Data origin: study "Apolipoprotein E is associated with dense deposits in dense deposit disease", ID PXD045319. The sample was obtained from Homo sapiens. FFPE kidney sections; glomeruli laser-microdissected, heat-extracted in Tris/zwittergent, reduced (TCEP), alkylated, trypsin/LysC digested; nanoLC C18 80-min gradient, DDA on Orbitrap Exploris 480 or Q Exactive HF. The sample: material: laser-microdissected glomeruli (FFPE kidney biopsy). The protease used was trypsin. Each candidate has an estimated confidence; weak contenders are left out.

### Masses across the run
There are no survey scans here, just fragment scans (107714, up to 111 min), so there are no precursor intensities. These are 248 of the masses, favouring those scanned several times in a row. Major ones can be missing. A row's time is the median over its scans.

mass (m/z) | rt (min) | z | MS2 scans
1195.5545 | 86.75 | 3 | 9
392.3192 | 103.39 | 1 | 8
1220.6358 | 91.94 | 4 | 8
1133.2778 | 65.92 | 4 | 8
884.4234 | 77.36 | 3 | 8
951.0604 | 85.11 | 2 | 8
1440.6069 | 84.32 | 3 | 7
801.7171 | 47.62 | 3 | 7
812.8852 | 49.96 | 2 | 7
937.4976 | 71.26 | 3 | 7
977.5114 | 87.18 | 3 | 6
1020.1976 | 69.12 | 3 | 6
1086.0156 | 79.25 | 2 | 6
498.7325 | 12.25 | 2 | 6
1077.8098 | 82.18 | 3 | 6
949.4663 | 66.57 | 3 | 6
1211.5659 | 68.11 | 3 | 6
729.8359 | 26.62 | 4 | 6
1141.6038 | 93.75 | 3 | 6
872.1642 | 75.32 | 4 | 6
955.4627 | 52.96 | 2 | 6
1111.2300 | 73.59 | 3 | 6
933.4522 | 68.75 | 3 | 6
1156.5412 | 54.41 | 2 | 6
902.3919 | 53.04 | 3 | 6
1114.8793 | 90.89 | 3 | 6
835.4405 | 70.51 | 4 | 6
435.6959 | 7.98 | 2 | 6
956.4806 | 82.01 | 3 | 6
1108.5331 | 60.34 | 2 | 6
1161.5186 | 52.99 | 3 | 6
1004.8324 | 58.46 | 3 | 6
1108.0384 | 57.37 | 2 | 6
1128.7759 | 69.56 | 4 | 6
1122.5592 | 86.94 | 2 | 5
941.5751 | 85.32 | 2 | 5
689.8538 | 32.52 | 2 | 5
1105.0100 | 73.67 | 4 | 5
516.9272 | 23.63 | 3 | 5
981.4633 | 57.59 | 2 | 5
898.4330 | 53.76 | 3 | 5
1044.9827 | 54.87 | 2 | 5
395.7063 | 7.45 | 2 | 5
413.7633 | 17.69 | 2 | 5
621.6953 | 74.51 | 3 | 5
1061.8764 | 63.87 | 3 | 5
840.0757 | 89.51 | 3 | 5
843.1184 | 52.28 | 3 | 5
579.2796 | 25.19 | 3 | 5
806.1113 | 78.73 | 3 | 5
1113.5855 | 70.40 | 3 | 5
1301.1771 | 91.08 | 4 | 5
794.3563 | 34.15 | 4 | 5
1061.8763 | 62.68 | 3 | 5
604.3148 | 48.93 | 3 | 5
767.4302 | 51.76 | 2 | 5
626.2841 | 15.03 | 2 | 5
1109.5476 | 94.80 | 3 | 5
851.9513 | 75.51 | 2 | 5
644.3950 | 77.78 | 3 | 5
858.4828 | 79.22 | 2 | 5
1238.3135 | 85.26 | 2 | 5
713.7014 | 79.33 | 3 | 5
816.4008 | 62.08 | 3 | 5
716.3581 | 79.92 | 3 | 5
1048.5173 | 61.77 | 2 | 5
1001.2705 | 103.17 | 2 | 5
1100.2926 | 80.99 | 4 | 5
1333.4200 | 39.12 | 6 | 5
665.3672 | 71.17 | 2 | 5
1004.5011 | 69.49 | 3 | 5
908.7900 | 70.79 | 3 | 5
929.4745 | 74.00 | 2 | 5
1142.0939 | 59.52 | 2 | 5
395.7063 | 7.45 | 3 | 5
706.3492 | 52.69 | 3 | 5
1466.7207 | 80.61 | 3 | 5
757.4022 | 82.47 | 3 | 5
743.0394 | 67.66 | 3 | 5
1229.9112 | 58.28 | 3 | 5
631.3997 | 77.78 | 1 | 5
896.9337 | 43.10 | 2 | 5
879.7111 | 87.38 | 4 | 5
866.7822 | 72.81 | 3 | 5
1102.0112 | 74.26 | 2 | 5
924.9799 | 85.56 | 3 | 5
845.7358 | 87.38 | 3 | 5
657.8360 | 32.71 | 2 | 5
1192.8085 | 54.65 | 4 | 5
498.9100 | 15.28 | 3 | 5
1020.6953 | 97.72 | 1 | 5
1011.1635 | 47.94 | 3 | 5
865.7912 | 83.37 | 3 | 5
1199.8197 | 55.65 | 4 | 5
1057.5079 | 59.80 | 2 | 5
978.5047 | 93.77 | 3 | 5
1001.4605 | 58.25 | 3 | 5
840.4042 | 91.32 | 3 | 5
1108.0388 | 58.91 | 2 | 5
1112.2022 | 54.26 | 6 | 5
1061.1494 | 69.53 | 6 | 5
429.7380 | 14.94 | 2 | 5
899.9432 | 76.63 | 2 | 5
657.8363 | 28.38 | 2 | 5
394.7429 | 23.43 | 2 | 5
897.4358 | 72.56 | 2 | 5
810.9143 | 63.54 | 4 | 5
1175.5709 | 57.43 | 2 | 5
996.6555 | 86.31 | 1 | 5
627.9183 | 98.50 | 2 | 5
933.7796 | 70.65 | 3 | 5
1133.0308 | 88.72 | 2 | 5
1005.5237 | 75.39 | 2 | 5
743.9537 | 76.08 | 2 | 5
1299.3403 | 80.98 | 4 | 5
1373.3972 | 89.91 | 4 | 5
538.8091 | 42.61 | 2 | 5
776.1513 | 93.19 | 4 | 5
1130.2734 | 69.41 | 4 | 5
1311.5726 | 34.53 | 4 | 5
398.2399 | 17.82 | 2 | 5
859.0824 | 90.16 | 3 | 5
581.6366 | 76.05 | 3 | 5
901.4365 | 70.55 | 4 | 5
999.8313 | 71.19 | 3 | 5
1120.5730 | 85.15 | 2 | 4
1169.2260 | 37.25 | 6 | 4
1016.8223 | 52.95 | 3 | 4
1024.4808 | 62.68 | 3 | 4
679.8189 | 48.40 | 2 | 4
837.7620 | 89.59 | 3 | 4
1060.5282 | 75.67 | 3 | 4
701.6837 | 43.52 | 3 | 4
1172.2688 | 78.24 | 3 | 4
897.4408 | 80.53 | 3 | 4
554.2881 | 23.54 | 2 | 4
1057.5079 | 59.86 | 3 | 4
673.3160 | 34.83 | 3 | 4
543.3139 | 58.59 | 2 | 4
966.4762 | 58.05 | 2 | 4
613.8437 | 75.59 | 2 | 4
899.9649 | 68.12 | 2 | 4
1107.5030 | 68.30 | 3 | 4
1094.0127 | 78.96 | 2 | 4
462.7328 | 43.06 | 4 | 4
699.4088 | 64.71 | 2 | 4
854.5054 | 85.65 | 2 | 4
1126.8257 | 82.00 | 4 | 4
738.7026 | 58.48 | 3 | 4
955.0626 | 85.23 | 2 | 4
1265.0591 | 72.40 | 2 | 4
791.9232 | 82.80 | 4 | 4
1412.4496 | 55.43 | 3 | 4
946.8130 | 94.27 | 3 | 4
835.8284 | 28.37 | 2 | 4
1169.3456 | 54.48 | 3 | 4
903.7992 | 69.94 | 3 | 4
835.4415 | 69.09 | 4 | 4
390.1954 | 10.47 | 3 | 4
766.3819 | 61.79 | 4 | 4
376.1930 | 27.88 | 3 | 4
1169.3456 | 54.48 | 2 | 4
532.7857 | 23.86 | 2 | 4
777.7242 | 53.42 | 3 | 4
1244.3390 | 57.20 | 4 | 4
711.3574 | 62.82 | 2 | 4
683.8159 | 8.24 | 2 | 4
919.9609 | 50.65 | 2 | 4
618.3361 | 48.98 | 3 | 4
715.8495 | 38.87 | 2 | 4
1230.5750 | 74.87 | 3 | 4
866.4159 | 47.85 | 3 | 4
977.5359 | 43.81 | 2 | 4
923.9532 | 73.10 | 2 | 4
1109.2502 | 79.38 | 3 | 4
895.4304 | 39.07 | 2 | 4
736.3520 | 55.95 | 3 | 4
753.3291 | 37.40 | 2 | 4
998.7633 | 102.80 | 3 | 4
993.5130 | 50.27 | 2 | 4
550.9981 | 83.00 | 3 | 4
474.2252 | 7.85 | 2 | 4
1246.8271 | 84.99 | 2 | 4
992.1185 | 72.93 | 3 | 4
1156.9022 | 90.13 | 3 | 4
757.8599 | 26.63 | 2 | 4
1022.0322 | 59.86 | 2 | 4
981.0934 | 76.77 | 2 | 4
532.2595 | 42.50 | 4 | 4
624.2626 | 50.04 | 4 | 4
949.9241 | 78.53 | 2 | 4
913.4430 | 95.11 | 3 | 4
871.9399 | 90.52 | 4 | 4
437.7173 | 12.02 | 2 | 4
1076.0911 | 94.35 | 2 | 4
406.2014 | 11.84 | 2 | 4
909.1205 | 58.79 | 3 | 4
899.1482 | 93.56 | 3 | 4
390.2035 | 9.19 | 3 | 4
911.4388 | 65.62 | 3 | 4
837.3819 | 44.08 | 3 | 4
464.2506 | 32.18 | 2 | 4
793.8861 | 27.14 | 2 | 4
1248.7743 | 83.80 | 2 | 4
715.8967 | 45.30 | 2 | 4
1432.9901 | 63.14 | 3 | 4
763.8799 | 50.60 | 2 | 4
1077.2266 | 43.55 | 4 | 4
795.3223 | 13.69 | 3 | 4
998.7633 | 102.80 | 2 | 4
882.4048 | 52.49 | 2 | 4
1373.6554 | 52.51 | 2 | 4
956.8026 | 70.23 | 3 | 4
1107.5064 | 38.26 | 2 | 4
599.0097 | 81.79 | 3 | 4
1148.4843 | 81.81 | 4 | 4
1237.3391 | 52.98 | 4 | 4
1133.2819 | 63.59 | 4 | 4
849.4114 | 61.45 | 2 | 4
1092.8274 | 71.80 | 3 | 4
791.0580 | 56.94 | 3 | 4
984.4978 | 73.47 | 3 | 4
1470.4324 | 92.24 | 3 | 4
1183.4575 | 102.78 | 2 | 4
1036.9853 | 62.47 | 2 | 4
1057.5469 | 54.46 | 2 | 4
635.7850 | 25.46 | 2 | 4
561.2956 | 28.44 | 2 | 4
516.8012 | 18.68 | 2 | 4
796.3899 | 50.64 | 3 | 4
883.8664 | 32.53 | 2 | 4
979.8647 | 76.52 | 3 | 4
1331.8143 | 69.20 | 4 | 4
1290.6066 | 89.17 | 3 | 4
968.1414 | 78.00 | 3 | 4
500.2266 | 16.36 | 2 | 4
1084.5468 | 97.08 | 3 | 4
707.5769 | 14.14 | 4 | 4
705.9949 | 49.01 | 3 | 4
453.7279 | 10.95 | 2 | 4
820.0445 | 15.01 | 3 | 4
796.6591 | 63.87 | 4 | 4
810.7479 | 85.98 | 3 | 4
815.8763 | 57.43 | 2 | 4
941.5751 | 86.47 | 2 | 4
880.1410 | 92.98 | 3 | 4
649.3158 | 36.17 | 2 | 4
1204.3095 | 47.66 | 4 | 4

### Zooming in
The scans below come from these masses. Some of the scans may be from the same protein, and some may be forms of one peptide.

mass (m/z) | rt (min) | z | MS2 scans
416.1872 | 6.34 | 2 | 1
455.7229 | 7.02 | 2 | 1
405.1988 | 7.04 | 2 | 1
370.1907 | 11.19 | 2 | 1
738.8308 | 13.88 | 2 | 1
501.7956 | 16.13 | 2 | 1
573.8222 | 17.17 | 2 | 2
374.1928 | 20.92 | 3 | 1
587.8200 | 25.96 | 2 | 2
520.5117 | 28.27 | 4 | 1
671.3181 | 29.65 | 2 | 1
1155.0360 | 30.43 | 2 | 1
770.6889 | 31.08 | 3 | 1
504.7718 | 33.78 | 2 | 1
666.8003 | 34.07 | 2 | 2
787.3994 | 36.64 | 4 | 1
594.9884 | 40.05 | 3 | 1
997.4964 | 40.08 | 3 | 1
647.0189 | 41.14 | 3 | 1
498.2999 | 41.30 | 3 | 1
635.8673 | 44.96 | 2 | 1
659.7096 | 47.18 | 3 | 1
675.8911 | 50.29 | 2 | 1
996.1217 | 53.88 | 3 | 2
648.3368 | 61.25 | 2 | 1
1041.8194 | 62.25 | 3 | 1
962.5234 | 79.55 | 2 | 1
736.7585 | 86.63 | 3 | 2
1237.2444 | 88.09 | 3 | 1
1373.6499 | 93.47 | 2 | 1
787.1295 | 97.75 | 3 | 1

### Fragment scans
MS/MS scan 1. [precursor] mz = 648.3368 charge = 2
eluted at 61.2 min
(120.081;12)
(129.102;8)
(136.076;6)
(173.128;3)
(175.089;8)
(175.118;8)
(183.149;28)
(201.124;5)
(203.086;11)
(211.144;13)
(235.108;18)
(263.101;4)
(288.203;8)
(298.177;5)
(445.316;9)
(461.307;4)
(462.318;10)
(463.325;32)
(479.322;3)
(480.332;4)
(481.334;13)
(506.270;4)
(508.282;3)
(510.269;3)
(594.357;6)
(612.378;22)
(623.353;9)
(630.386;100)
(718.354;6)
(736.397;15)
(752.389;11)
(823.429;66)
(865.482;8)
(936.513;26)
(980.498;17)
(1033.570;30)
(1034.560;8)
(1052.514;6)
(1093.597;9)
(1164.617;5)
Best hit: MALDIEIATYR, probability 0.90
Protein: Vimentin (VIM, P08670) (or a close relative)
Explained peaks:
- 175.118: y1
- 510.269: y4
- 623.353: y5
- 752.389: y6
- 865.482: y7
- 980.498: y8
- 1093.597: y9
- 1164.617: y10
- 203.086: b2
- 175.089: a2
- 136.076: Y immonium

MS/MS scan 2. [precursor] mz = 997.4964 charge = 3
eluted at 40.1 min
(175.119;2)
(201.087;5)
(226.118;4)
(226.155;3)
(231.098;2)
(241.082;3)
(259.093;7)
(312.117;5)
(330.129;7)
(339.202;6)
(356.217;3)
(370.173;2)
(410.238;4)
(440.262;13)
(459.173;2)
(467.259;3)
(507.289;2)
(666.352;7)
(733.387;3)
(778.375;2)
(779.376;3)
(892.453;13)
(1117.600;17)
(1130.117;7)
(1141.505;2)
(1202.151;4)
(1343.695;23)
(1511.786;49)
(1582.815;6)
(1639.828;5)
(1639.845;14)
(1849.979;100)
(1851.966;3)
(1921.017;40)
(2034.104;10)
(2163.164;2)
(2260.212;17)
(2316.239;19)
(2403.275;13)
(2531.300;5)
Best hit: EEAEESGPQLAPLGAPAPEPKPEPEPPAR, probability 0.99
Protein: EF-hand domain-containing protein D1 (EFHD1, Q9BUP0)
Explained peaks:
- 175.119: y1
- 440.262: y4
- 666.352: y6
- 892.453: y8
- 1117.600: y10
- 1343.695: y12
- 1511.786: y14
- 1582.815: y15
- 1639.845: y16
- 1849.979: y18
- 1921.017: y19
- 2034.104: y20
- 1130.117: y22++
- 2316.239: y23
- 2403.275: y24
- 259.093: b2
- 330.129: b3
- 459.173: b4
- 1141.505: b11
- 778.375: y7-NH3
- 241.082: b2-H2O
- 312.117: b3-H2O
- 231.098: a2
- 201.087: int EA
- 226.118: int PQ
- 226.155: int PK
- 339.202: int PQL
- 370.173: int SGPQ
- 410.238: int PQLA

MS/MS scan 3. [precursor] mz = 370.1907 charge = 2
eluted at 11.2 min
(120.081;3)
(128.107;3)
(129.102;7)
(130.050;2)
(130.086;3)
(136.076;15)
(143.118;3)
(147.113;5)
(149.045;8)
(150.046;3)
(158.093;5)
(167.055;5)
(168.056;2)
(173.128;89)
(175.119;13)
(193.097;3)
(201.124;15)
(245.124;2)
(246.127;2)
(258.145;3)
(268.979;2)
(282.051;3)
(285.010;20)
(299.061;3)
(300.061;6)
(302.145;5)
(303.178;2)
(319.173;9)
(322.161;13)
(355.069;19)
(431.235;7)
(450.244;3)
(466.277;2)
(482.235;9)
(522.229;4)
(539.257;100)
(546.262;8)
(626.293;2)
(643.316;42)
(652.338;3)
Best hit: SLGYGSR, probability 0.99
Protein: Keratin-associated protein 13-2 (KRTAP13-2, Q52LG2) (or a close relative), a common contaminant
Explained peaks:
- 175.119: y1
- 319.173: y3
- 482.235: y4
- 539.257: y5
- 652.338: y6
- 201.124: b2
- 258.145: b3
- 158.093: y1-NH3
- 245.124: y2-NH3
- 302.145: y3-NH3
- 522.229: y5-NH3
- 173.128: a2
- 136.076: Y immonium

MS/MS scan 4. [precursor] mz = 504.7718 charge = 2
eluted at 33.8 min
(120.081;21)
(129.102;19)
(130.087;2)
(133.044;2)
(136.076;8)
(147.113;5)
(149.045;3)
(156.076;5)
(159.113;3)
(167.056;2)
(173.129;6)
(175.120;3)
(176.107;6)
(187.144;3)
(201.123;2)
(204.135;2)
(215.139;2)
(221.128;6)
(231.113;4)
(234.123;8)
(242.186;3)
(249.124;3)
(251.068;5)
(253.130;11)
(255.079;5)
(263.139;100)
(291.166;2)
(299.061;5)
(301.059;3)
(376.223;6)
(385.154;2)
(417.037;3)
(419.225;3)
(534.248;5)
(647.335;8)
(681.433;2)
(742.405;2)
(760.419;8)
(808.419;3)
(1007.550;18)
Best hit: FTILDSQGK, probability 0.99
Protein: UDP-glucose:glycoprotein glucosyltransferase 1 (UGGT1, Q9NYU2)
Explained peaks:
- 147.113: y1
- 204.135: y2
- 419.225: y4
- 534.248: y5
- 647.335: y6
- 760.419: y7
- 249.124: b2
- 129.102: y1-H2O
- 130.087: y1-NH3
- 742.405: y7-H2O
- 231.113: b2-H2O
- 221.128: a2
- 120.081: F immonium

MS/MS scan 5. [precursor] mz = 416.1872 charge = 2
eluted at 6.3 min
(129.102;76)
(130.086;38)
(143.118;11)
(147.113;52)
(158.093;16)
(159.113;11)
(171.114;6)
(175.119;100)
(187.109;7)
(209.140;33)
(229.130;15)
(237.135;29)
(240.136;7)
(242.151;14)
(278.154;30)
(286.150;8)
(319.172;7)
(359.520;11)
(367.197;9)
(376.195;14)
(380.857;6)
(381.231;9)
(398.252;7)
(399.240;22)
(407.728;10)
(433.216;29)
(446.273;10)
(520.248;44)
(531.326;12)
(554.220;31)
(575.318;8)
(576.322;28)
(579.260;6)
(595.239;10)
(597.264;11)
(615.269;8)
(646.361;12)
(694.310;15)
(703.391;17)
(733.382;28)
Best hit: HVSDDMK, probability 0.99
Protein: Adenylyl cyclase-associated protein 1 (CAP1, Q01518)
Explained peaks:
- 147.113: y1
- 278.154: y2
- 595.239: y5
- 694.310: y6
- 237.135: b2
- 554.220: b5
- 129.102: y1-H2O
- 130.086: y1-NH3
- 209.140: a2

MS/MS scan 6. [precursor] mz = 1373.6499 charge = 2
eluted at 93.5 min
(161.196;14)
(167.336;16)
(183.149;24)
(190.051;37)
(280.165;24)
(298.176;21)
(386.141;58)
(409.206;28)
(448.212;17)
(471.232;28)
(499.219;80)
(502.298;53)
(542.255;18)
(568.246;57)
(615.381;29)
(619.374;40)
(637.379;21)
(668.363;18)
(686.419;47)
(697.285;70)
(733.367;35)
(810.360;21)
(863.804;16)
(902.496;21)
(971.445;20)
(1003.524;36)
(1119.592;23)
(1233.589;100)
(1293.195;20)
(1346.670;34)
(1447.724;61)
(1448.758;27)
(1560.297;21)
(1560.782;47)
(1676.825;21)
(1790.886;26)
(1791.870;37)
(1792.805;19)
Best hit: [+42.0106]-MDPLSELQDDLTLDDTSEALNQLK, probability 0.99
Protein: Rho GTPase-activating protein 1 (ARHGAP1, Q07960)
Explained peaks:
- 502.298: y4
- 615.381: y5
- 686.419: y6
- 902.496: y8
- 1003.524: y9
- 1233.589: y11
- 1346.670: y12
- 1447.724: y13
- 1560.782: y14
- 1790.886: y16
- 386.141: b3
- 499.219: b4
- 568.246: b5-H2O
- 697.285: b6-H2O
- 810.360: b7-H2O
- 280.165: int PLS-H2O
- 298.176: int PLS
- 668.363: int PLSELQ

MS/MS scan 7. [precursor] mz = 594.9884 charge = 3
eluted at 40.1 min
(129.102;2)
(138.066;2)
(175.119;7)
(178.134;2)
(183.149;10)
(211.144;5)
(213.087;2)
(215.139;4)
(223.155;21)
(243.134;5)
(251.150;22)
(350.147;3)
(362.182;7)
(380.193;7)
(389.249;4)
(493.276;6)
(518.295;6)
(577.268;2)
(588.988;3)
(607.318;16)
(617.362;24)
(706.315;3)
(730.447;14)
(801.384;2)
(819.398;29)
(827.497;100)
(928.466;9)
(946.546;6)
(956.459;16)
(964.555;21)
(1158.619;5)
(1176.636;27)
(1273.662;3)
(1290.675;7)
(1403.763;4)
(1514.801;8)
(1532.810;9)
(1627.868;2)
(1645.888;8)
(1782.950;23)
Best hit: HLEINPDHPIVETLR, probability 0.99
Protein: Heat shock protein HSP 90-beta (HSP90AB1, P08238)
Explained peaks:
- 175.119: y1
- 389.249: y3
- 518.295: y4
- 617.362: y5
- 730.447: y6
- 827.497: y7
- 964.555: y8
- 1176.636: y10
- 1290.675: y11
- 1403.763: y12
- 1532.810: y13
- 1645.888: y14
- 251.150: b2
- 380.193: b3
- 493.276: b4
- 607.318: b5
- 819.398: b7
- 956.459: b8
- 946.546: y8-H2O
- 1158.619: y10-H2O
- 1273.662: y11-NH3
- 1514.801: y13-H2O
- 1627.868: y14-H2O
- 362.182: b3-H2O
- 801.384: b7-H2O
- 223.155: a2
- 928.466: a8
- 588.988: parent-H2O+++
- 1782.950: parent
- 183.149: int PI-CO
- 211.144: int PI
- 213.087: int PD
- 215.139: int TL
- 243.134: int LE
- 350.147: int PDH

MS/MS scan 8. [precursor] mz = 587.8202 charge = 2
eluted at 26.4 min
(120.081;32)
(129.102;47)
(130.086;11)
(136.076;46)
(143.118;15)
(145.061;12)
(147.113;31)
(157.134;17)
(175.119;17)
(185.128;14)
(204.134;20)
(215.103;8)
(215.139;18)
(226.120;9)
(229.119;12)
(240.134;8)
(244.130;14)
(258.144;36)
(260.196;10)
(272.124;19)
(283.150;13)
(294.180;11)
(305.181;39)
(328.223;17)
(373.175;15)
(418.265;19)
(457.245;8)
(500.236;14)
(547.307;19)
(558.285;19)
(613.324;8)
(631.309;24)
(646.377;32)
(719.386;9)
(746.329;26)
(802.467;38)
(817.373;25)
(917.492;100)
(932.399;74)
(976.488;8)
Best hit: TK[+27.9949]DGVVEITGK, probability 0.85; alternatively [+27.9949]-TKDGVVEITGK, probability 0.05
These differ only in where the modification sits.
Protein: Heat shock protein beta-1 (HSPB1, P04792)
Explained peaks (top candidate):
- 147.113: y1
- 204.134: y2
- 305.181: y3
- 418.265: y4
- 547.307: y5
- 646.377: y6
- 802.467: y8
- 917.492: y9
- 258.144: b2
- 373.175: b3
- 129.102: y1-H2O
- 130.086: y1-NH3
- 240.134: b2-H2O
- 215.139: int IT
- 229.119: int VE
- 244.130: int K[+27.9949]D-CO
- 272.124: int K[+27.9949]D

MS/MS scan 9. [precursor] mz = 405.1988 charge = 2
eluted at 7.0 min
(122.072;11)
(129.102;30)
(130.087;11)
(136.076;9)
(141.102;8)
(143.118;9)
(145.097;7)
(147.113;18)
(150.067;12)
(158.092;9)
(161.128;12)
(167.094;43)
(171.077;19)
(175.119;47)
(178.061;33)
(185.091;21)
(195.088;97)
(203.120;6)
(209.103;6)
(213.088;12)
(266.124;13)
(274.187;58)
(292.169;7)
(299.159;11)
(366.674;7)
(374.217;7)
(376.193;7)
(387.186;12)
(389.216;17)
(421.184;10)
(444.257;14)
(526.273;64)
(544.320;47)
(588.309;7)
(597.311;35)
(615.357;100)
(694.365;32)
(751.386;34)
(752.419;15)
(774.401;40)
Best hit: DPAHDVR, probability 0.99
Protein: Collagen alpha-1(VI) chain (COL6A1, P12109)
Explained peaks:
- 175.119: y1
- 274.187: y2
- 389.216: y3
- 526.273: y4
- 597.311: y5
- 299.159: y5++
- 694.365: y6
- 213.088: b2
- 421.184: b4
- 158.092: y1-NH3
- 185.091: a2

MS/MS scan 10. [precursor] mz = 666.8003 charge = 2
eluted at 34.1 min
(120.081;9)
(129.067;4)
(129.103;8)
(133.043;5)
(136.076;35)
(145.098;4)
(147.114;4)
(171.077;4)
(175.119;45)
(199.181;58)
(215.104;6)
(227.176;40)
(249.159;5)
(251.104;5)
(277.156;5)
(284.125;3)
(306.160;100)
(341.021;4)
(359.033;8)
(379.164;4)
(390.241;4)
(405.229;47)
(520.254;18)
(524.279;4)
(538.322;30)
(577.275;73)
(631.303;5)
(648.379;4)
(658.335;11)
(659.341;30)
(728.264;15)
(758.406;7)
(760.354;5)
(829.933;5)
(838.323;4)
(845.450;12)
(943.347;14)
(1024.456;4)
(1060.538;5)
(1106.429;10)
Best hit: ILYSQC[+47.9847]GDVMR, probability 0.90
Protein: Myosin light polypeptide 6 (MYL6, P60660) (or a close relative)
Explained peaks:
- 175.119: y1
- 306.160: y2
- 405.229: y3
- 520.254: y4
- 577.275: y5
- 728.264: y6
- 943.347: y8
- 1106.429: y9
- 227.176: b2
- 390.241: b3
- 838.323: y7-H2O
- 199.181: a2
- 215.104: int DV
- 249.159: int LY-CO
- 251.104: int YS
- 277.156: int LY
- 379.164: int YSQ
- 136.076: Y immonium

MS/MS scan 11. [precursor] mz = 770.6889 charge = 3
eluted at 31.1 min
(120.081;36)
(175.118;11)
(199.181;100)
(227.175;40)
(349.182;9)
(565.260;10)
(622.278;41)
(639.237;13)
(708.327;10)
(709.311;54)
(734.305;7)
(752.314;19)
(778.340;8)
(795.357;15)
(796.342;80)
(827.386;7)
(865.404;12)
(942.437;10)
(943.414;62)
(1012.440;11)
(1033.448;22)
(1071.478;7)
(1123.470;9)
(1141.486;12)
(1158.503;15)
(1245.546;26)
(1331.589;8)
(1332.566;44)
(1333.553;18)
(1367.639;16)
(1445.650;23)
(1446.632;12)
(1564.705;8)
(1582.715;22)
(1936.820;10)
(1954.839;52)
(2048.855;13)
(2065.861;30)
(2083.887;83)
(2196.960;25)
Best hit: LLEGEDAHLSSSQFSSGSQ[+0.9840]SSR, probability 0.95
Protein: Keratin, type I cytoskeletal 14 (KRT14, P02533) (or a close relative), a common contaminant
Explained peaks:
- 175.118: y1
- 349.182: y3
- 565.260: y5
- 622.278: y6
- 709.311: y7
- 796.342: y8
- 943.414: y9
- 1071.478: y10
- 1158.503: y11
- 1245.546: y12
- 1332.566: y13
- 1445.650: y14
- 1582.715: y15
- 827.386: y16++
- 1954.839: y19
- 2083.887: y20
- 2196.960: y21
- 227.175: b2
- 865.404: b8
- 1367.639: b13
- 778.340: y8-H2O
- 1141.486: y11-NH3
- 1564.705: y15-H2O
- 1936.820: y19-H2O
- 2065.861: y20-H2O
- 1033.448: y20-H2O++
- 199.181: a2
- 120.081: F immonium

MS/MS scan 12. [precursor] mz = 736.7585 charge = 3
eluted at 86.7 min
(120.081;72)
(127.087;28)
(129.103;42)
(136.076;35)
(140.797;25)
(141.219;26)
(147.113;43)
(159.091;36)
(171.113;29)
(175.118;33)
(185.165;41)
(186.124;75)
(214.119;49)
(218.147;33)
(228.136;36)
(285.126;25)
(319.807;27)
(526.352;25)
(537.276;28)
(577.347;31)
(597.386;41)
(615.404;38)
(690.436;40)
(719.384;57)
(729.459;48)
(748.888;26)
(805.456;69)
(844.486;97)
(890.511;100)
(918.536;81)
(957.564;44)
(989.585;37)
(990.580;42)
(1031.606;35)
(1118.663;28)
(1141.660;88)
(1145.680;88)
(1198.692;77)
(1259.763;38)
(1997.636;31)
Best hit: VQITAIGDVLGPSIN[+0.9840]GLASLIR, probability 0.90
Protein: CD109 antigen (CD109, Q6YHK3)
Explained peaks:
- 175.118: y1
- 729.459: y7
- 844.486: y8
- 957.564: y9
- 1141.660: y11
- 1198.692: y12
- 228.136: b2

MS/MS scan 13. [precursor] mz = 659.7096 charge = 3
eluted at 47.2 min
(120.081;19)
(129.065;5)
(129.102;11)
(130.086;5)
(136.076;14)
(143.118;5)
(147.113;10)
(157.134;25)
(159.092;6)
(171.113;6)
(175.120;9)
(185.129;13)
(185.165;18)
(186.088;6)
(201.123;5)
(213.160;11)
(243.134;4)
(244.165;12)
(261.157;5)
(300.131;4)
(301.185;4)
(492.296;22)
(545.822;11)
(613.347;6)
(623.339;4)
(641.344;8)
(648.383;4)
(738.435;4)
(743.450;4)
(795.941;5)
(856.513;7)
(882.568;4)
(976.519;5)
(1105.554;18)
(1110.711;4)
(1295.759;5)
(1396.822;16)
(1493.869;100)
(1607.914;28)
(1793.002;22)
Best hit: ALGQNPTNAEVLK[+14.0157]VLGNPK, probability 0.35
Protein: Myosin light polypeptide 6 (MYL6, P60660) (or a close relative), if the peptide is right
Explained peaks:
- 147.113: y1
- 244.165: y2
- 882.568: y8
- 1295.759: y12
- 648.383: y12++
- 1396.822: y13
- 1493.869: y14
- 1607.914: y15
- 1793.002: y17
- 185.129: b2
- 129.102: y1-H2O
- 130.086: y1-NH3
- 738.435: y14-H2O++
- 795.941: y15-NH3++
- 157.134: a2
- 143.118: int LG-CO
- 171.113: int LG
- 185.165: int VL-CO
- 186.088: int GQ
- 213.160: int VL
- 300.131: int GQN

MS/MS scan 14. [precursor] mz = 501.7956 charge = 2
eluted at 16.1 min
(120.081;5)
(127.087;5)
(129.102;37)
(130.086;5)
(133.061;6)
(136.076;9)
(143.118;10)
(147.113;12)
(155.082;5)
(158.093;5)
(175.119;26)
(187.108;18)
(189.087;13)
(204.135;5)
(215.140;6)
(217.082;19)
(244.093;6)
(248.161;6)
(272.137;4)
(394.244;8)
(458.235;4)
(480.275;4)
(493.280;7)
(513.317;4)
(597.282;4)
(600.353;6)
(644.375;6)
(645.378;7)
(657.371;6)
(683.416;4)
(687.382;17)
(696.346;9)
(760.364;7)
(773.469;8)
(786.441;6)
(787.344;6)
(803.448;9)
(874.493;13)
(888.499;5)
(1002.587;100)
Best hit: KALEELATK, probability 0.90
Protein: Tubulin polymerization-promoting protein family member 3 (TPPP3, Q9BW30)
Explained peaks:
- 147.113: y1
- 248.161: y2
- 803.448: y7
- 874.493: y8
- 129.102: y1-H2O
- 130.086: y1-NH3
- 493.280: parent-NH3++
- 1002.587: parent

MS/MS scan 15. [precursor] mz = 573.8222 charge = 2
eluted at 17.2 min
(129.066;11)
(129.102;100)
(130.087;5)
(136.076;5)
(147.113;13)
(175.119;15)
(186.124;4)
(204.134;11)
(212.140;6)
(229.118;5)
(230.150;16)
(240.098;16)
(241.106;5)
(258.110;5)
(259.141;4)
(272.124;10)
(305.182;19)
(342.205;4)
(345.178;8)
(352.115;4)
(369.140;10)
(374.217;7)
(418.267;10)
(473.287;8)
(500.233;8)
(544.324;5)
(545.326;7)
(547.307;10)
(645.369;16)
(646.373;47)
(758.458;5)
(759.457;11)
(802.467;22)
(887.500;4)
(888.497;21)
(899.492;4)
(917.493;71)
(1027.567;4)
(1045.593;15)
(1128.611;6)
Compared with scan 8, this peptide measures about 28.00 Da lighter. The peaks in common include that scan's y1, y2, y3, y4, y5, y6, y8 and y9. Moved by the same mass: that scan's b2 to 230.150, b3 to 345.178.
Best hit: TKDGVVEITGK, probability 0.99
Protein: Heat shock protein beta-1 (HSPB1, P04792)
Explained peaks:
- 147.113: y1
- 204.134: y2
- 305.182: y3
- 418.267: y4
- 547.307: y5
- 646.373: y6
- 802.467: y8
- 917.493: y9
- 1045.593: y10
- 230.150: b2
- 345.178: b3
- 129.102: y1-H2O
- 130.087: y1-NH3
- 186.124: y2-H2O
- 212.140: b2-H2O
- 229.118: int VE
- 272.124: int DGV
- 342.205: int VEI

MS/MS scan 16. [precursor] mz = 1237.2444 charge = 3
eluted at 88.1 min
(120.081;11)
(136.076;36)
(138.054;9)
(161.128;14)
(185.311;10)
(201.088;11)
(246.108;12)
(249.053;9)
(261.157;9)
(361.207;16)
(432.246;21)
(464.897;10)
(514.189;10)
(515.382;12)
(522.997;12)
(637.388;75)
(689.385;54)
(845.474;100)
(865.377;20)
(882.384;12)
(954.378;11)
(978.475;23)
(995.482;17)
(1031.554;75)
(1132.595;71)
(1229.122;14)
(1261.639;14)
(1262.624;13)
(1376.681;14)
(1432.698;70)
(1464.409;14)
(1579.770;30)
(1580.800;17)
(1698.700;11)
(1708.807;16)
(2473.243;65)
Best hit: SGTIFDNFLITNDEAYAEEFGNETWGVTK[+42.0106]AAEK, probability 0.35
Protein: Calreticulin (CALR, P27797), if the peptide is right
Explained peaks:
- 689.385: y6
- 845.474: y8
- 1031.554: y9
- 1132.595: y10
- 1261.639: y11
- 1432.698: y13
- 1579.770: y14
- 1708.807: y15
- 246.108: b3
- 882.384: b8
- 995.482: b9
- 865.377: b8-NH3
- 201.088: int EA
- 261.157: int IF
- 120.081: F immonium
- 136.076: Y immonium

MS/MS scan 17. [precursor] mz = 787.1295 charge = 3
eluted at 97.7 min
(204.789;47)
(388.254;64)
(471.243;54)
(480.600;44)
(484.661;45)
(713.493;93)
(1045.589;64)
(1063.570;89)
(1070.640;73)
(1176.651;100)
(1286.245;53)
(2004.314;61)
Best hit: DKTIDLYTLLLEDILVLLQK, probability 0.90
Protein: Rho guanine nucleotide exchange factor 12 (ARHGEF12, Q9NZN5)
Explained peaks:
- 388.254: y3
- 713.493: y6
- 1070.640: y9
- 1063.570: b9
- 1176.651: b10
- 471.243: int LLED

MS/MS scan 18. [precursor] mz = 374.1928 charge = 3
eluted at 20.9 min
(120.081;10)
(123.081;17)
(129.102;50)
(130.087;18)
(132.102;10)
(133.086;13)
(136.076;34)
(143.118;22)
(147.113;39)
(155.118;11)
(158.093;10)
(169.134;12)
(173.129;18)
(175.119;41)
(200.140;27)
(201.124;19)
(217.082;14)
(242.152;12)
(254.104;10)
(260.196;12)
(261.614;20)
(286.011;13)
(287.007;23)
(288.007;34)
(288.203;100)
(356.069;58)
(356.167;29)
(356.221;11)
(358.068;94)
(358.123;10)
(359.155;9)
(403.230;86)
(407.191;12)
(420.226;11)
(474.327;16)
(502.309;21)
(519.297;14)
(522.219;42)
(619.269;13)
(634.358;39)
Best hit: YKDDPVDLR, probability 0.99
Protein: Thyroid hormone receptor-associated protein 3 (THRAP3, Q9Y2W1)
Explained peaks:
- 175.119: y1
- 288.203: y2
- 403.230: y3
- 407.191: b3
- 522.219: b4
- 261.614: b4++
- 619.269: b5
- 158.093: y1-NH3
- 359.155: int KDD
- 136.076: Y immonium

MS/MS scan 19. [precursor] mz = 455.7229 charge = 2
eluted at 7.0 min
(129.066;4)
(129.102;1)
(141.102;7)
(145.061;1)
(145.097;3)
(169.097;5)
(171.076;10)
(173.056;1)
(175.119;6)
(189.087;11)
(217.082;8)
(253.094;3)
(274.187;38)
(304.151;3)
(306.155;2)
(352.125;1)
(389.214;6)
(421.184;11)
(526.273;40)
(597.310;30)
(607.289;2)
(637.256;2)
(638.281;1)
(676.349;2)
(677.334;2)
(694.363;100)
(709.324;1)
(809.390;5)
Against scan 9, this peptide measures about 101.05 Da heavier. Recurring here: that scan's y1, y2, y3, y4, y5 and y6.
Best hit: TDPAHDVR, probability 0.99
Protein: Collagen alpha-1(VI) chain (COL6A1, P12109)
Explained peaks:
- 175.119: y1
- 274.187: y2
- 389.214: y3
- 526.273: y4
- 597.310: y5
- 694.363: y6
- 809.390: y7
- 217.082: b2
- 637.256: b6
- 676.349: y6-H2O
- 677.334: y6-NH3
- 189.087: a2
- 141.102: int PA-CO
- 169.097: int PA
- 253.094: int HD
- 306.155: int PAH
- 421.184: int DPAH

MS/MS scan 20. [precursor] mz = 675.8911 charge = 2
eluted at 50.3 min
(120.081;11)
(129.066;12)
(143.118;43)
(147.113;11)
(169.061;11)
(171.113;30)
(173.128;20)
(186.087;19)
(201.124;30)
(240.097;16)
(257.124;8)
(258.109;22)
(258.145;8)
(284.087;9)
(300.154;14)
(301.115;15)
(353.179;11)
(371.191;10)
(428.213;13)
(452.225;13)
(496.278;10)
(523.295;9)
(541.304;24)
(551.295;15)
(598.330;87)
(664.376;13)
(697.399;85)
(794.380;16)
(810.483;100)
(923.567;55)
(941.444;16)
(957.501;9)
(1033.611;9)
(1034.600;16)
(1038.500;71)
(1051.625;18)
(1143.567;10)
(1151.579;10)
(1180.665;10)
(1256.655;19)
Best hit: GLEQLLVGGSHLK, probability 0.99
Protein: Collagen alpha-1(VI) chain (COL6A1, P12109)
Explained peaks:
- 147.113: y1
- 598.330: y6
- 697.399: y7
- 923.567: y9
- 1051.625: y10
- 1180.665: y11
- 171.113: b2
- 300.154: b3
- 428.213: b4
- 1033.611: y10-H2O
- 1034.600: y10-NH3
- 143.118: a2
- 240.097: int EQ-H2O
- 258.109: int EQ
- 371.191: int LEQ
Probable second peptide in the scan: GQDLGQAVLDAGHSVSTLEK (3+, m/z 675.68): b2 186.087, b3 301.115, y9 957.501, y11 1143.567, y12 1256.655

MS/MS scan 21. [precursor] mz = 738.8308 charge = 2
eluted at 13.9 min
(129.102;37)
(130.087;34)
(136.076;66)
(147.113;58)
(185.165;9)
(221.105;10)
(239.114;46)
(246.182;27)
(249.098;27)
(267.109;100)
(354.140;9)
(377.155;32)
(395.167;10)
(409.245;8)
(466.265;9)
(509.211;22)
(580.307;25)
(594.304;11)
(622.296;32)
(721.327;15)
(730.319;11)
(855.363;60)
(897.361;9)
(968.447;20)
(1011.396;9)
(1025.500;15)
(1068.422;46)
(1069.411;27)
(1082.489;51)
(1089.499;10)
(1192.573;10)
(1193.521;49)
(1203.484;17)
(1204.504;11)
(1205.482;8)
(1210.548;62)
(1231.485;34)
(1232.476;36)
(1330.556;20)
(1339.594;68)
Best hit: HEQNIDC[+57.0215]GGGYVK, probability 0.99
Protein: Calreticulin (CALR, P27797)
Explained peaks:
- 147.113: y1
- 246.182: y2
- 409.245: y3
- 466.265: y4
- 580.307: y6
- 855.363: y8
- 968.447: y9
- 1082.489: y10
- 1210.548: y11
- 1339.594: y12
- 267.109: b2
- 395.167: b3
- 509.211: b4
- 622.296: b5
- 897.361: b7
- 1011.396: b9
- 1068.422: b10
- 1231.485: b11
- 1330.556: b12
- 129.102: y1-H2O
- 130.087: y1-NH3
- 1193.521: y11-NH3
- 249.098: b2-H2O
- 377.155: b3-H2O
- 239.114: a2
- 594.304: a5
- 1203.484: a11
- 730.319: parent-NH3++
- 136.076: Y immonium

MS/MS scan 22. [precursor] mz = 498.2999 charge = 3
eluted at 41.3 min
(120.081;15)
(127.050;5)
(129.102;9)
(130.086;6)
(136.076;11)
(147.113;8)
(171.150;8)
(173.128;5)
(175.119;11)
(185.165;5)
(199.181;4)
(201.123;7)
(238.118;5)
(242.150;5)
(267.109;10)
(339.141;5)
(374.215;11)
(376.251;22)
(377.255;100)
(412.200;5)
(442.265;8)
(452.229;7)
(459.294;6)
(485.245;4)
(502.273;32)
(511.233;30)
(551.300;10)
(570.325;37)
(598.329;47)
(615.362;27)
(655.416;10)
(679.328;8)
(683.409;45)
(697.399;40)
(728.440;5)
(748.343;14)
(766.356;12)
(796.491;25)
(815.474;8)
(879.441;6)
Best hit: K[+14.0157]GLEQLLVGGSHLK, probability 0.20; alternatively KGLE[+14.0157]QLLVGGSHLK, probability 0.15
These differ only in where the modification sits.
Protein: Collagen alpha-1(VI) chain (COL6A1, P12109), if the peptide is right
Explained peaks (top candidate):
- 147.113: y1
- 598.329: y6
- 697.399: y7
- 442.265: b4
- 570.325: b5
- 683.409: b6
- 796.491: b7
- 129.102: y1-H2O
- 130.086: y1-NH3
- 655.416: a6
- 339.141: int GGSH

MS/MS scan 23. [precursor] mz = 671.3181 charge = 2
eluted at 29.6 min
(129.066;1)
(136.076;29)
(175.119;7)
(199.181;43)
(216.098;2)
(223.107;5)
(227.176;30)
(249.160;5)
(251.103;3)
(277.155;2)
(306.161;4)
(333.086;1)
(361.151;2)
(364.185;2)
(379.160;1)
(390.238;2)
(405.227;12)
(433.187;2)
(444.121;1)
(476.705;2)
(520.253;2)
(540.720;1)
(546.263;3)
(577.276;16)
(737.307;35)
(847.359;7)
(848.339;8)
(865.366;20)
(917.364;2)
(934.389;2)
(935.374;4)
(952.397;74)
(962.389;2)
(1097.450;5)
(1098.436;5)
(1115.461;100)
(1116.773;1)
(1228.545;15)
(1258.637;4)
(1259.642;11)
Relative to scan 10, the neutral mass is about 9.04 Da heavier. Shared peaks include scan 10's b2, b3, y1, y2, y3, y4 and y5. Moved by the same mass: that scan's y6 to 737.307, y8 to 952.397, y9 to 1115.461.
Best hit: ILYSQC[+57.0215]GDVMR, probability 0.99
Protein: Myosin light polypeptide 6 (MYL6, P60660) (or a close relative)
Explained peaks:
- 175.119: y1
- 306.161: y2
- 405.227: y3
- 520.253: y4
- 577.276: y5
- 737.307: y6
- 865.366: y7
- 433.187: y7++
- 952.397: y8
- 476.705: y8++
- 1115.461: y9
- 1228.545: y10
- 227.176: b2
- 390.238: b3
- 847.359: y7-H2O
- 848.339: y7-NH3
- 934.389: y8-H2O
- 935.374: y8-NH3
- 1097.450: y9-H2O
- 1098.436: y9-NH3
- 199.181: a2
- 216.098: int SQ
- 223.107: int YS-CO
- 249.160: int LY-CO
- 251.103: int YS
- 277.155: int LY
- 333.086: int C[+57.0215]GD
- 361.151: int YSQ-H2O
- 364.185: int LYS
- 379.160: int YSQ
- 136.076: Y immonium

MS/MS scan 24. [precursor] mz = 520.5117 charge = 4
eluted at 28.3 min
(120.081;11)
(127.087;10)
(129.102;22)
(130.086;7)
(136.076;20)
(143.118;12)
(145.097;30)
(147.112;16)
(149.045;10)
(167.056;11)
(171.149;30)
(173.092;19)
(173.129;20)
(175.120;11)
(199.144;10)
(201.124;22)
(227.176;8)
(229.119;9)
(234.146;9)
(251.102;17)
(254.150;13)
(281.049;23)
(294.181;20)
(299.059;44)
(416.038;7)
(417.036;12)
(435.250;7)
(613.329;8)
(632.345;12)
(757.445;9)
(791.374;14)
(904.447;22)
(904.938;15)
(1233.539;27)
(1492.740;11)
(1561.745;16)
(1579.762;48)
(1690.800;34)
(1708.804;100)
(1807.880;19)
Best hit: ATVVESSEK[+14.0157]AYSEAHEISK, probability 0.20; alternatively ATVVESSEKAYSE[+14.0157]AHEISK, probability 0.05; alternatively ATVVESSE[+14.0157]KAYSEAHEISK, probability 0.05
These differ only in where the modification sits.
Protein: 14-3-3 protein gamma (YWHAG, P61981), if the peptide is right
Explained peaks (top candidate):
- 147.112: y1
- 234.146: y2
- 613.329: y5
- 1492.740: y13
- 1579.762: y14
- 1708.804: y15
- 1807.880: y16
- 904.447: y16++
- 173.092: b2
- 129.102: y1-H2O
- 130.086: y1-NH3
- 1561.745: y14-H2O
- 1690.800: y15-H2O
- 254.150: b3-H2O
- 145.097: a2
- 171.149: int VV-CO
- 173.129: int TV-CO
- 199.144: int VV
- 201.124: int TV
- 229.119: int VE
- 251.102: int YS
- 136.076: Y immonium

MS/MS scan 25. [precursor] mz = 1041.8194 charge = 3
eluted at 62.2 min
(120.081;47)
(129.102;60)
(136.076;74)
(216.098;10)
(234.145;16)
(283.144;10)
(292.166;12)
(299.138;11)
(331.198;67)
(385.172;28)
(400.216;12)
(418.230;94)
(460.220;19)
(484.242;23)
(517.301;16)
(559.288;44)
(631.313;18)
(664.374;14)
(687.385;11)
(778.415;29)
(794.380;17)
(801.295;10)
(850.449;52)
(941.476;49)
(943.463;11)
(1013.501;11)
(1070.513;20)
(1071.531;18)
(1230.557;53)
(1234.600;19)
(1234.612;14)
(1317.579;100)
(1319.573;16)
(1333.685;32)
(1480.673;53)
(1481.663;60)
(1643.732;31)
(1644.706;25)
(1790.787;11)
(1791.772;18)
Best hit: YKPFSQVPTGEVFYYSC[+57.0215]EYNFVSPSK, probability 0.99
Protein: Complement factor H-related protein 1 (CFHR1, Q03591) (or a close relative)
Explained peaks:
- 234.145: y2
- 331.198: y3
- 418.230: y4
- 517.301: y5
- 664.374: y6
- 778.415: y7
- 941.476: y8
- 1070.513: y9
- 1230.557: y10
- 1317.579: y11
- 1643.732: y13
- 1790.787: y14
- 1480.673: y25++
- 292.166: b2
- 850.449: b7
- 1234.612: b11
- 1333.685: b12
- 129.102: y1-H2O
- 400.216: y4-H2O
- 216.098: int SQ
- 385.172: int PTGE
- 460.220: int PFSQ
- 484.242: int PTGEV
- 559.288: int PFSQV
- 631.313: int PTGEVF
- 120.081: F immonium
- 136.076: Y immonium

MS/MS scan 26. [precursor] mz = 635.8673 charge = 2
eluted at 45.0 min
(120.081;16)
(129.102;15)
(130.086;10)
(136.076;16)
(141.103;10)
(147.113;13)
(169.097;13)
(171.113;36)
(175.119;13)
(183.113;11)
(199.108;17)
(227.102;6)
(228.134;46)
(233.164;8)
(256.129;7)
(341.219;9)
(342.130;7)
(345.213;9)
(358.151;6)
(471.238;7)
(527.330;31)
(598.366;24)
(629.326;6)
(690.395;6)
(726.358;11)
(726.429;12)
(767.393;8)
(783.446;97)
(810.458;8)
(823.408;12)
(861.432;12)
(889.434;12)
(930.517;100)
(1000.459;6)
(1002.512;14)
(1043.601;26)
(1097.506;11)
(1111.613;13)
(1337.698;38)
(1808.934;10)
Best hit: GAVLFGQAPGVVR, probability 0.99
Protein: Heat shock 70 kDa protein 12B (HSPA12B, Q96MM6)
Explained peaks:
- 175.119: y1
- 527.330: y5
- 598.366: y6
- 726.429: y7
- 783.446: y8
- 930.517: y9
- 1043.601: y10
- 228.134: b3
- 341.219: b4
- 141.103: int AP-CO
- 169.097: int AP
- 171.113: int AV
- 120.081: F immonium

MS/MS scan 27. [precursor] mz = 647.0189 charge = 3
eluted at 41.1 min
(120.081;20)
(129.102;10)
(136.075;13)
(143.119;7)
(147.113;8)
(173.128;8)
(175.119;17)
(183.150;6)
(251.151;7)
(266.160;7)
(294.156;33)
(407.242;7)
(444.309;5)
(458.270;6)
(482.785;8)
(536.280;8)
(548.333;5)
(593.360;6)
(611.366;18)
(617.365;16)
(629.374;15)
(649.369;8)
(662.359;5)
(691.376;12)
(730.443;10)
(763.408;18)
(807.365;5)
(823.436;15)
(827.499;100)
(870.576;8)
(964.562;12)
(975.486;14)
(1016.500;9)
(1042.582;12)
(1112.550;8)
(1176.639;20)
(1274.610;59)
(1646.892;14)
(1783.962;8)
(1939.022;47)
Against scan 7, the neutral mass is about 156.09 Da heavier. Recurring here: scan 7's y1, y5, y6, y7, y8 and y10. Shifted by that mass: that scan's b2 to 407.242 (b3 here), b3 to 536.280 (b4 here), b4 to 649.369 (b5 here), b5 to 763.408 (b6 here), b7 to 975.486 (b8 here).
Best hit: K[+27.9949]HLEINPDHPIVETLR, probability 0.85
Protein: Heat shock protein HSP 90-beta (HSP90AB1, P08238)
Explained peaks:
- 175.119: y1
- 617.365: y5
- 730.443: y6
- 827.499: y7
- 964.562: y8
- 482.785: y8++
- 1176.639: y10
- 823.436: y14++
- 294.156: b2
- 407.242: b3
- 536.280: b4
- 649.369: b5
- 763.408: b6
- 975.486: b8
- 1112.550: b9
- 129.102: a1
- 266.160: a2
- 251.151: int HL

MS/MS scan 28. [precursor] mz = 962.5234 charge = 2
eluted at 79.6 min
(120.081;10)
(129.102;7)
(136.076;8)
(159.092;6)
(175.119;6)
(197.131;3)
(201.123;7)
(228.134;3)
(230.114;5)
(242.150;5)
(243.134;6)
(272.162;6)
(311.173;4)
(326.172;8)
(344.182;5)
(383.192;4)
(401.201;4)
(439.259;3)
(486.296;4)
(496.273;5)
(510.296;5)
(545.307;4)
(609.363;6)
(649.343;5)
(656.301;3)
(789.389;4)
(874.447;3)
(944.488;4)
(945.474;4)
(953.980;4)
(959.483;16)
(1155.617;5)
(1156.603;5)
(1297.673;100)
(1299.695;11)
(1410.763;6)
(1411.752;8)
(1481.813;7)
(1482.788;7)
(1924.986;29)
Best hit: LETVALPLQGLEDLAADR, probability 0.99
Protein: Microtubule-actin cross-linking factor 1, isoforms 1/2/3/4/5 (MACF1, Q9UPN3)
Explained peaks:
- 175.119: y1
- 545.307: y5
- 959.483: y9
- 1297.673: y12
- 649.343: y12++
- 1410.763: y13
- 1481.813: y14
- 243.134: b2
- 344.182: b3
- 326.172: b3-H2O
- 496.273: b5-H2O
- 609.363: b6-H2O
- 201.123: int TV
- 242.150: int LQ
- 272.162: int TVA

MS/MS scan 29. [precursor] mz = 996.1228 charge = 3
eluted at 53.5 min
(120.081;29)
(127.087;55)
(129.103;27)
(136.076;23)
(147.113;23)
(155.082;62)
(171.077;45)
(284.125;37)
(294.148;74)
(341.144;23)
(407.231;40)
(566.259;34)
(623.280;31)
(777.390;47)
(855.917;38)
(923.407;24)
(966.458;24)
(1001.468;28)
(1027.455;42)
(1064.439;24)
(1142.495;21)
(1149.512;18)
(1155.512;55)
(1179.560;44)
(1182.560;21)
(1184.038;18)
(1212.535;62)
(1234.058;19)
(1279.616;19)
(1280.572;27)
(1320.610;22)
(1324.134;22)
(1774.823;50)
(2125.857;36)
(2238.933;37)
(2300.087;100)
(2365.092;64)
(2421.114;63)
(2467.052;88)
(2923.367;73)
Best hit: GPEGPQGPP[+15.9949]GHQGP[+15.9949]P[+15.9949]GPDEC[+57.0215]EILDIIM[+15.9949]K, probability 0.35; alternatively GPEGPQGPP[+15.9949]GHQGPP[+15.9949]GP[+15.9949]DEC[+57.0215]EILDIIM[+15.9949]K, probability 0.35
These differ only in where the modification sits.
Protein: Collagen alpha-1(VI) chain (COL6A1, P12109), if the peptide is right
Explained peaks (top candidate):
- 147.113: y1
- 294.148: y2
- 407.231: y3
- 1279.616: y10
- 1774.823: y15
- 1182.560: y21++
- 2421.114: y22
- 155.082: b2
- 284.125: b3
- 341.144: b4
- 566.259: b6
- 623.280: b7
- 1027.455: b11
- 1155.512: b12
- 1212.535: b13
- 2125.857: b21
- 2238.933: b22
- 2467.052: b24
- 129.103: y1-H2O
- 2300.087: y21-CH4SO
- 127.087: a2
- 171.077: int P[+15.9949]G

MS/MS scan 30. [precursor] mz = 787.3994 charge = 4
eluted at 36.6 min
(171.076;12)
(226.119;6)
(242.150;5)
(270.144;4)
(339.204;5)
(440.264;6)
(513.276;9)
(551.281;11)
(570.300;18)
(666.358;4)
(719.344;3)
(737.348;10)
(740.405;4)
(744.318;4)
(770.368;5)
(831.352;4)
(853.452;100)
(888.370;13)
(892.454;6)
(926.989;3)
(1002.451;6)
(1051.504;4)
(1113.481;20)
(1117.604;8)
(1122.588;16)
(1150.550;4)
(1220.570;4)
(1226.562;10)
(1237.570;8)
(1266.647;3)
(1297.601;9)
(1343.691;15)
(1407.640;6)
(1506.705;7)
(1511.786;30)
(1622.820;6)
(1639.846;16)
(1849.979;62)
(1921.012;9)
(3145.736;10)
Relative to scan 2, the neutral mass is about 156.10 Da heavier. Shared peaks include scan 2's y6, y8, y10, y12, y14, y16, y18 and y19. Moved by the same mass: scan 2's b11 to 1297.601 (b12 here).
Best hit: REEAEESGPQLAPLGAPAPEPKPEPEPPAR, probability 0.90
Protein: EF-hand domain-containing protein D1 (EFHD1, Q9BUP0)
Explained peaks:
- 440.264: y4
- 666.358: y6
- 892.454: y8
- 1117.604: y10
- 1343.691: y12
- 1511.786: y14
- 1639.846: y16
- 1849.979: y18
- 1921.012: y19
- 1266.647: y25++
- 744.318: b6
- 831.352: b7
- 888.370: b8
- 1113.481: b10
- 1226.562: b11
- 1297.601: b12
- 1622.820: y16-NH3
- 226.119: int PQ
- 242.150: int QL
- 339.204: int PQL

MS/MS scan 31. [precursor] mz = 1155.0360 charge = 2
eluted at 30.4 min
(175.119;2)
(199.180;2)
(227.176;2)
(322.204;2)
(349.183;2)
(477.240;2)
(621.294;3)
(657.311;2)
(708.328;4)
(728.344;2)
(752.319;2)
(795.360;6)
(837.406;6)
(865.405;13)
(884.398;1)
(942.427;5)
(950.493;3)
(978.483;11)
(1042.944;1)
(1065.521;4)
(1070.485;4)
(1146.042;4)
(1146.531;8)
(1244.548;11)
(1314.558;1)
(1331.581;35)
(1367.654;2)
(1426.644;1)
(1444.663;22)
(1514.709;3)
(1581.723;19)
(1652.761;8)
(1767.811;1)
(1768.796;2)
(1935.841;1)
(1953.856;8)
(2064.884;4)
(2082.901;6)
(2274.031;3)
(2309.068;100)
Compared with scan 11, the neutral mass is about 0.99 Da lighter. The peaks in common include that scan's b2, b8, b13, y1 and y3. Moved by the same mass: that scan's y6 to 621.294, y7 to 708.328, y8 to 795.360, y9 to 942.427, y10 to 1070.485.
Best hit: LLEGEDAHLSSSQFSSGSQSSR, probability 0.99
Protein: Keratin, type I cytoskeletal 14 (KRT14, P02533) (or a close relative), a common contaminant
Explained peaks:
- 175.119: y1
- 349.183: y3
- 477.240: y4
- 621.294: y6
- 708.328: y7
- 795.360: y8
- 942.427: y9
- 1070.485: y10
- 1244.548: y12
- 1331.581: y13
- 1444.663: y14
- 1581.723: y15
- 1652.761: y16
- 884.398: y17++
- 1953.856: y19
- 2082.901: y20
- 227.176: b2
- 657.311: b6
- 728.344: b7
- 865.405: b8
- 978.483: b9
- 1065.521: b10
- 1367.654: b13
- 1514.709: b14
- 1314.558: y13-NH3
- 1426.644: y14-H2O
- 1935.841: y19-H2O
- 2064.884: y20-H2O
- 199.180: a2
- 837.406: a8
- 950.493: a9
- 1146.042: parent-H2O++
- 1146.531: parent-NH3++
- 2309.068: parent

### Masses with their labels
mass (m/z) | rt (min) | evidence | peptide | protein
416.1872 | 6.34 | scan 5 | HVSDDMK | CAP1
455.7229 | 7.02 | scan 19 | TDPAHDVR | COL6A1
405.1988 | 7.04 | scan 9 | DPAHDVR | COL6A1
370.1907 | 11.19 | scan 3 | SLGYGSR | KRTAP13-2 (or a close relative), a contaminant
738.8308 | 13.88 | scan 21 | HEQNIDC[+57.0215]GGGYVK | CALR
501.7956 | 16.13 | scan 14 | KALEELATK | TPPP3
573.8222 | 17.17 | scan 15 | TKDGVVEITGK | HSPB1
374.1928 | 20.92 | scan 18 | YKDDPVDLR | THRAP3
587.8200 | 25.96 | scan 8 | TK[+27.9949]DGVVEITGK (site uncertain) | HSPB1
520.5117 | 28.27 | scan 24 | ATVVESSEK[+14.0157]AYSEAHEISK (only a guess) | YWHAG, if the peptide is right
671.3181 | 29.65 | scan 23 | ILYSQC[+57.0215]GDVMR | MYL6 (or a close relative)
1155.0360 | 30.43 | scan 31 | LLEGEDAHLSSSQFSSGSQSSR | KRT14 (or a close relative), a contaminant
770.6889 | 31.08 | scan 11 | LLEGEDAHLSSSQFSSGSQ[+0.9840]SSR | KRT14 (or a close relative), a contaminant
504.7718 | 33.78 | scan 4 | FTILDSQGK | UGGT1
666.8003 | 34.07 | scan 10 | ILYSQC[+47.9847]GDVMR | MYL6 (or a close relative)
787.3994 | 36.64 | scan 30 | REEAEESGPQLAPLGAPAPEPKPEPEPPAR | EFHD1
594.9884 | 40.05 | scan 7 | HLEINPDHPIVETLR | HSP90AB1
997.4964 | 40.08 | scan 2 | EEAEESGPQLAPLGAPAPEPKPEPEPPAR | EFHD1
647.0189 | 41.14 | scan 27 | K[+27.9949]HLEINPDHPIVETLR | HSP90AB1
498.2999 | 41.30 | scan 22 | K[+14.0157]GLEQLLVGGSHLK (only a guess) | COL6A1, if the peptide is right
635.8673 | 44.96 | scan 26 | GAVLFGQAPGVVR | HSPA12B
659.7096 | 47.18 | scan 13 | ALGQNPTNAEVLK[+14.0157]VLGNPK (only a guess) | MYL6 (or a close relative), if the peptide is right
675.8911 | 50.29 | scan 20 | GLEQLLVGGSHLK | COL6A1
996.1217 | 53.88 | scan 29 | GPEGPQGPP[+15.9949]GHQGP[+15.9949]P[+15.9949]GPDEC[+57.0215]EILDIIM[+15.9949]K (only a guess) | COL6A1, if the peptide is right
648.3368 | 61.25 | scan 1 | MALDIEIATYR | VIM (or a close relative)
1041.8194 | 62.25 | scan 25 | YKPFSQVPTGEVFYYSC[+57.0215]EYNFVSPSK | CFHR1 (or a close relative)
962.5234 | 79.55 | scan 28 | LETVALPLQGLEDLAADR | MACF1
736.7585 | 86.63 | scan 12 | VQITAIGDVLGPSIN[+0.9840]GLASLIR | CD109
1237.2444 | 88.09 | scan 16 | SGTIFDNFLITNDEAYAEEFGNETWGVTK[+42.0106]AAEK (only a guess) | CALR, if the peptide is right
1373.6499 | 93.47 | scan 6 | [+42.0106]-MDPLSELQDDLTLDDTSEALNQLK | ARHGAP1
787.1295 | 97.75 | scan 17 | DKTIDLYTLLLEDILVLLQK | ARHGEF12

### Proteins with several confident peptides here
- Scans 2 and 30: 2 peptides of EF-hand domain-containing protein D1 (EFHD1, Q9BUP0). These scans cover residues 16-45 of its 239 residues.
- Scans 7 and 27: 2 peptides of Heat shock protein HSP 90-beta (HSP90AB1, P08238). These scans cover residues 624-639 of its 724 residues.
- Scans 9, 19 and 20: 3 peptides of Collagen alpha-1(VI) chain (COL6A1, P12109). These scans cover residues 136-148 and 865-872 of its 1028 residues. Scans 22 and 29 may belong here too.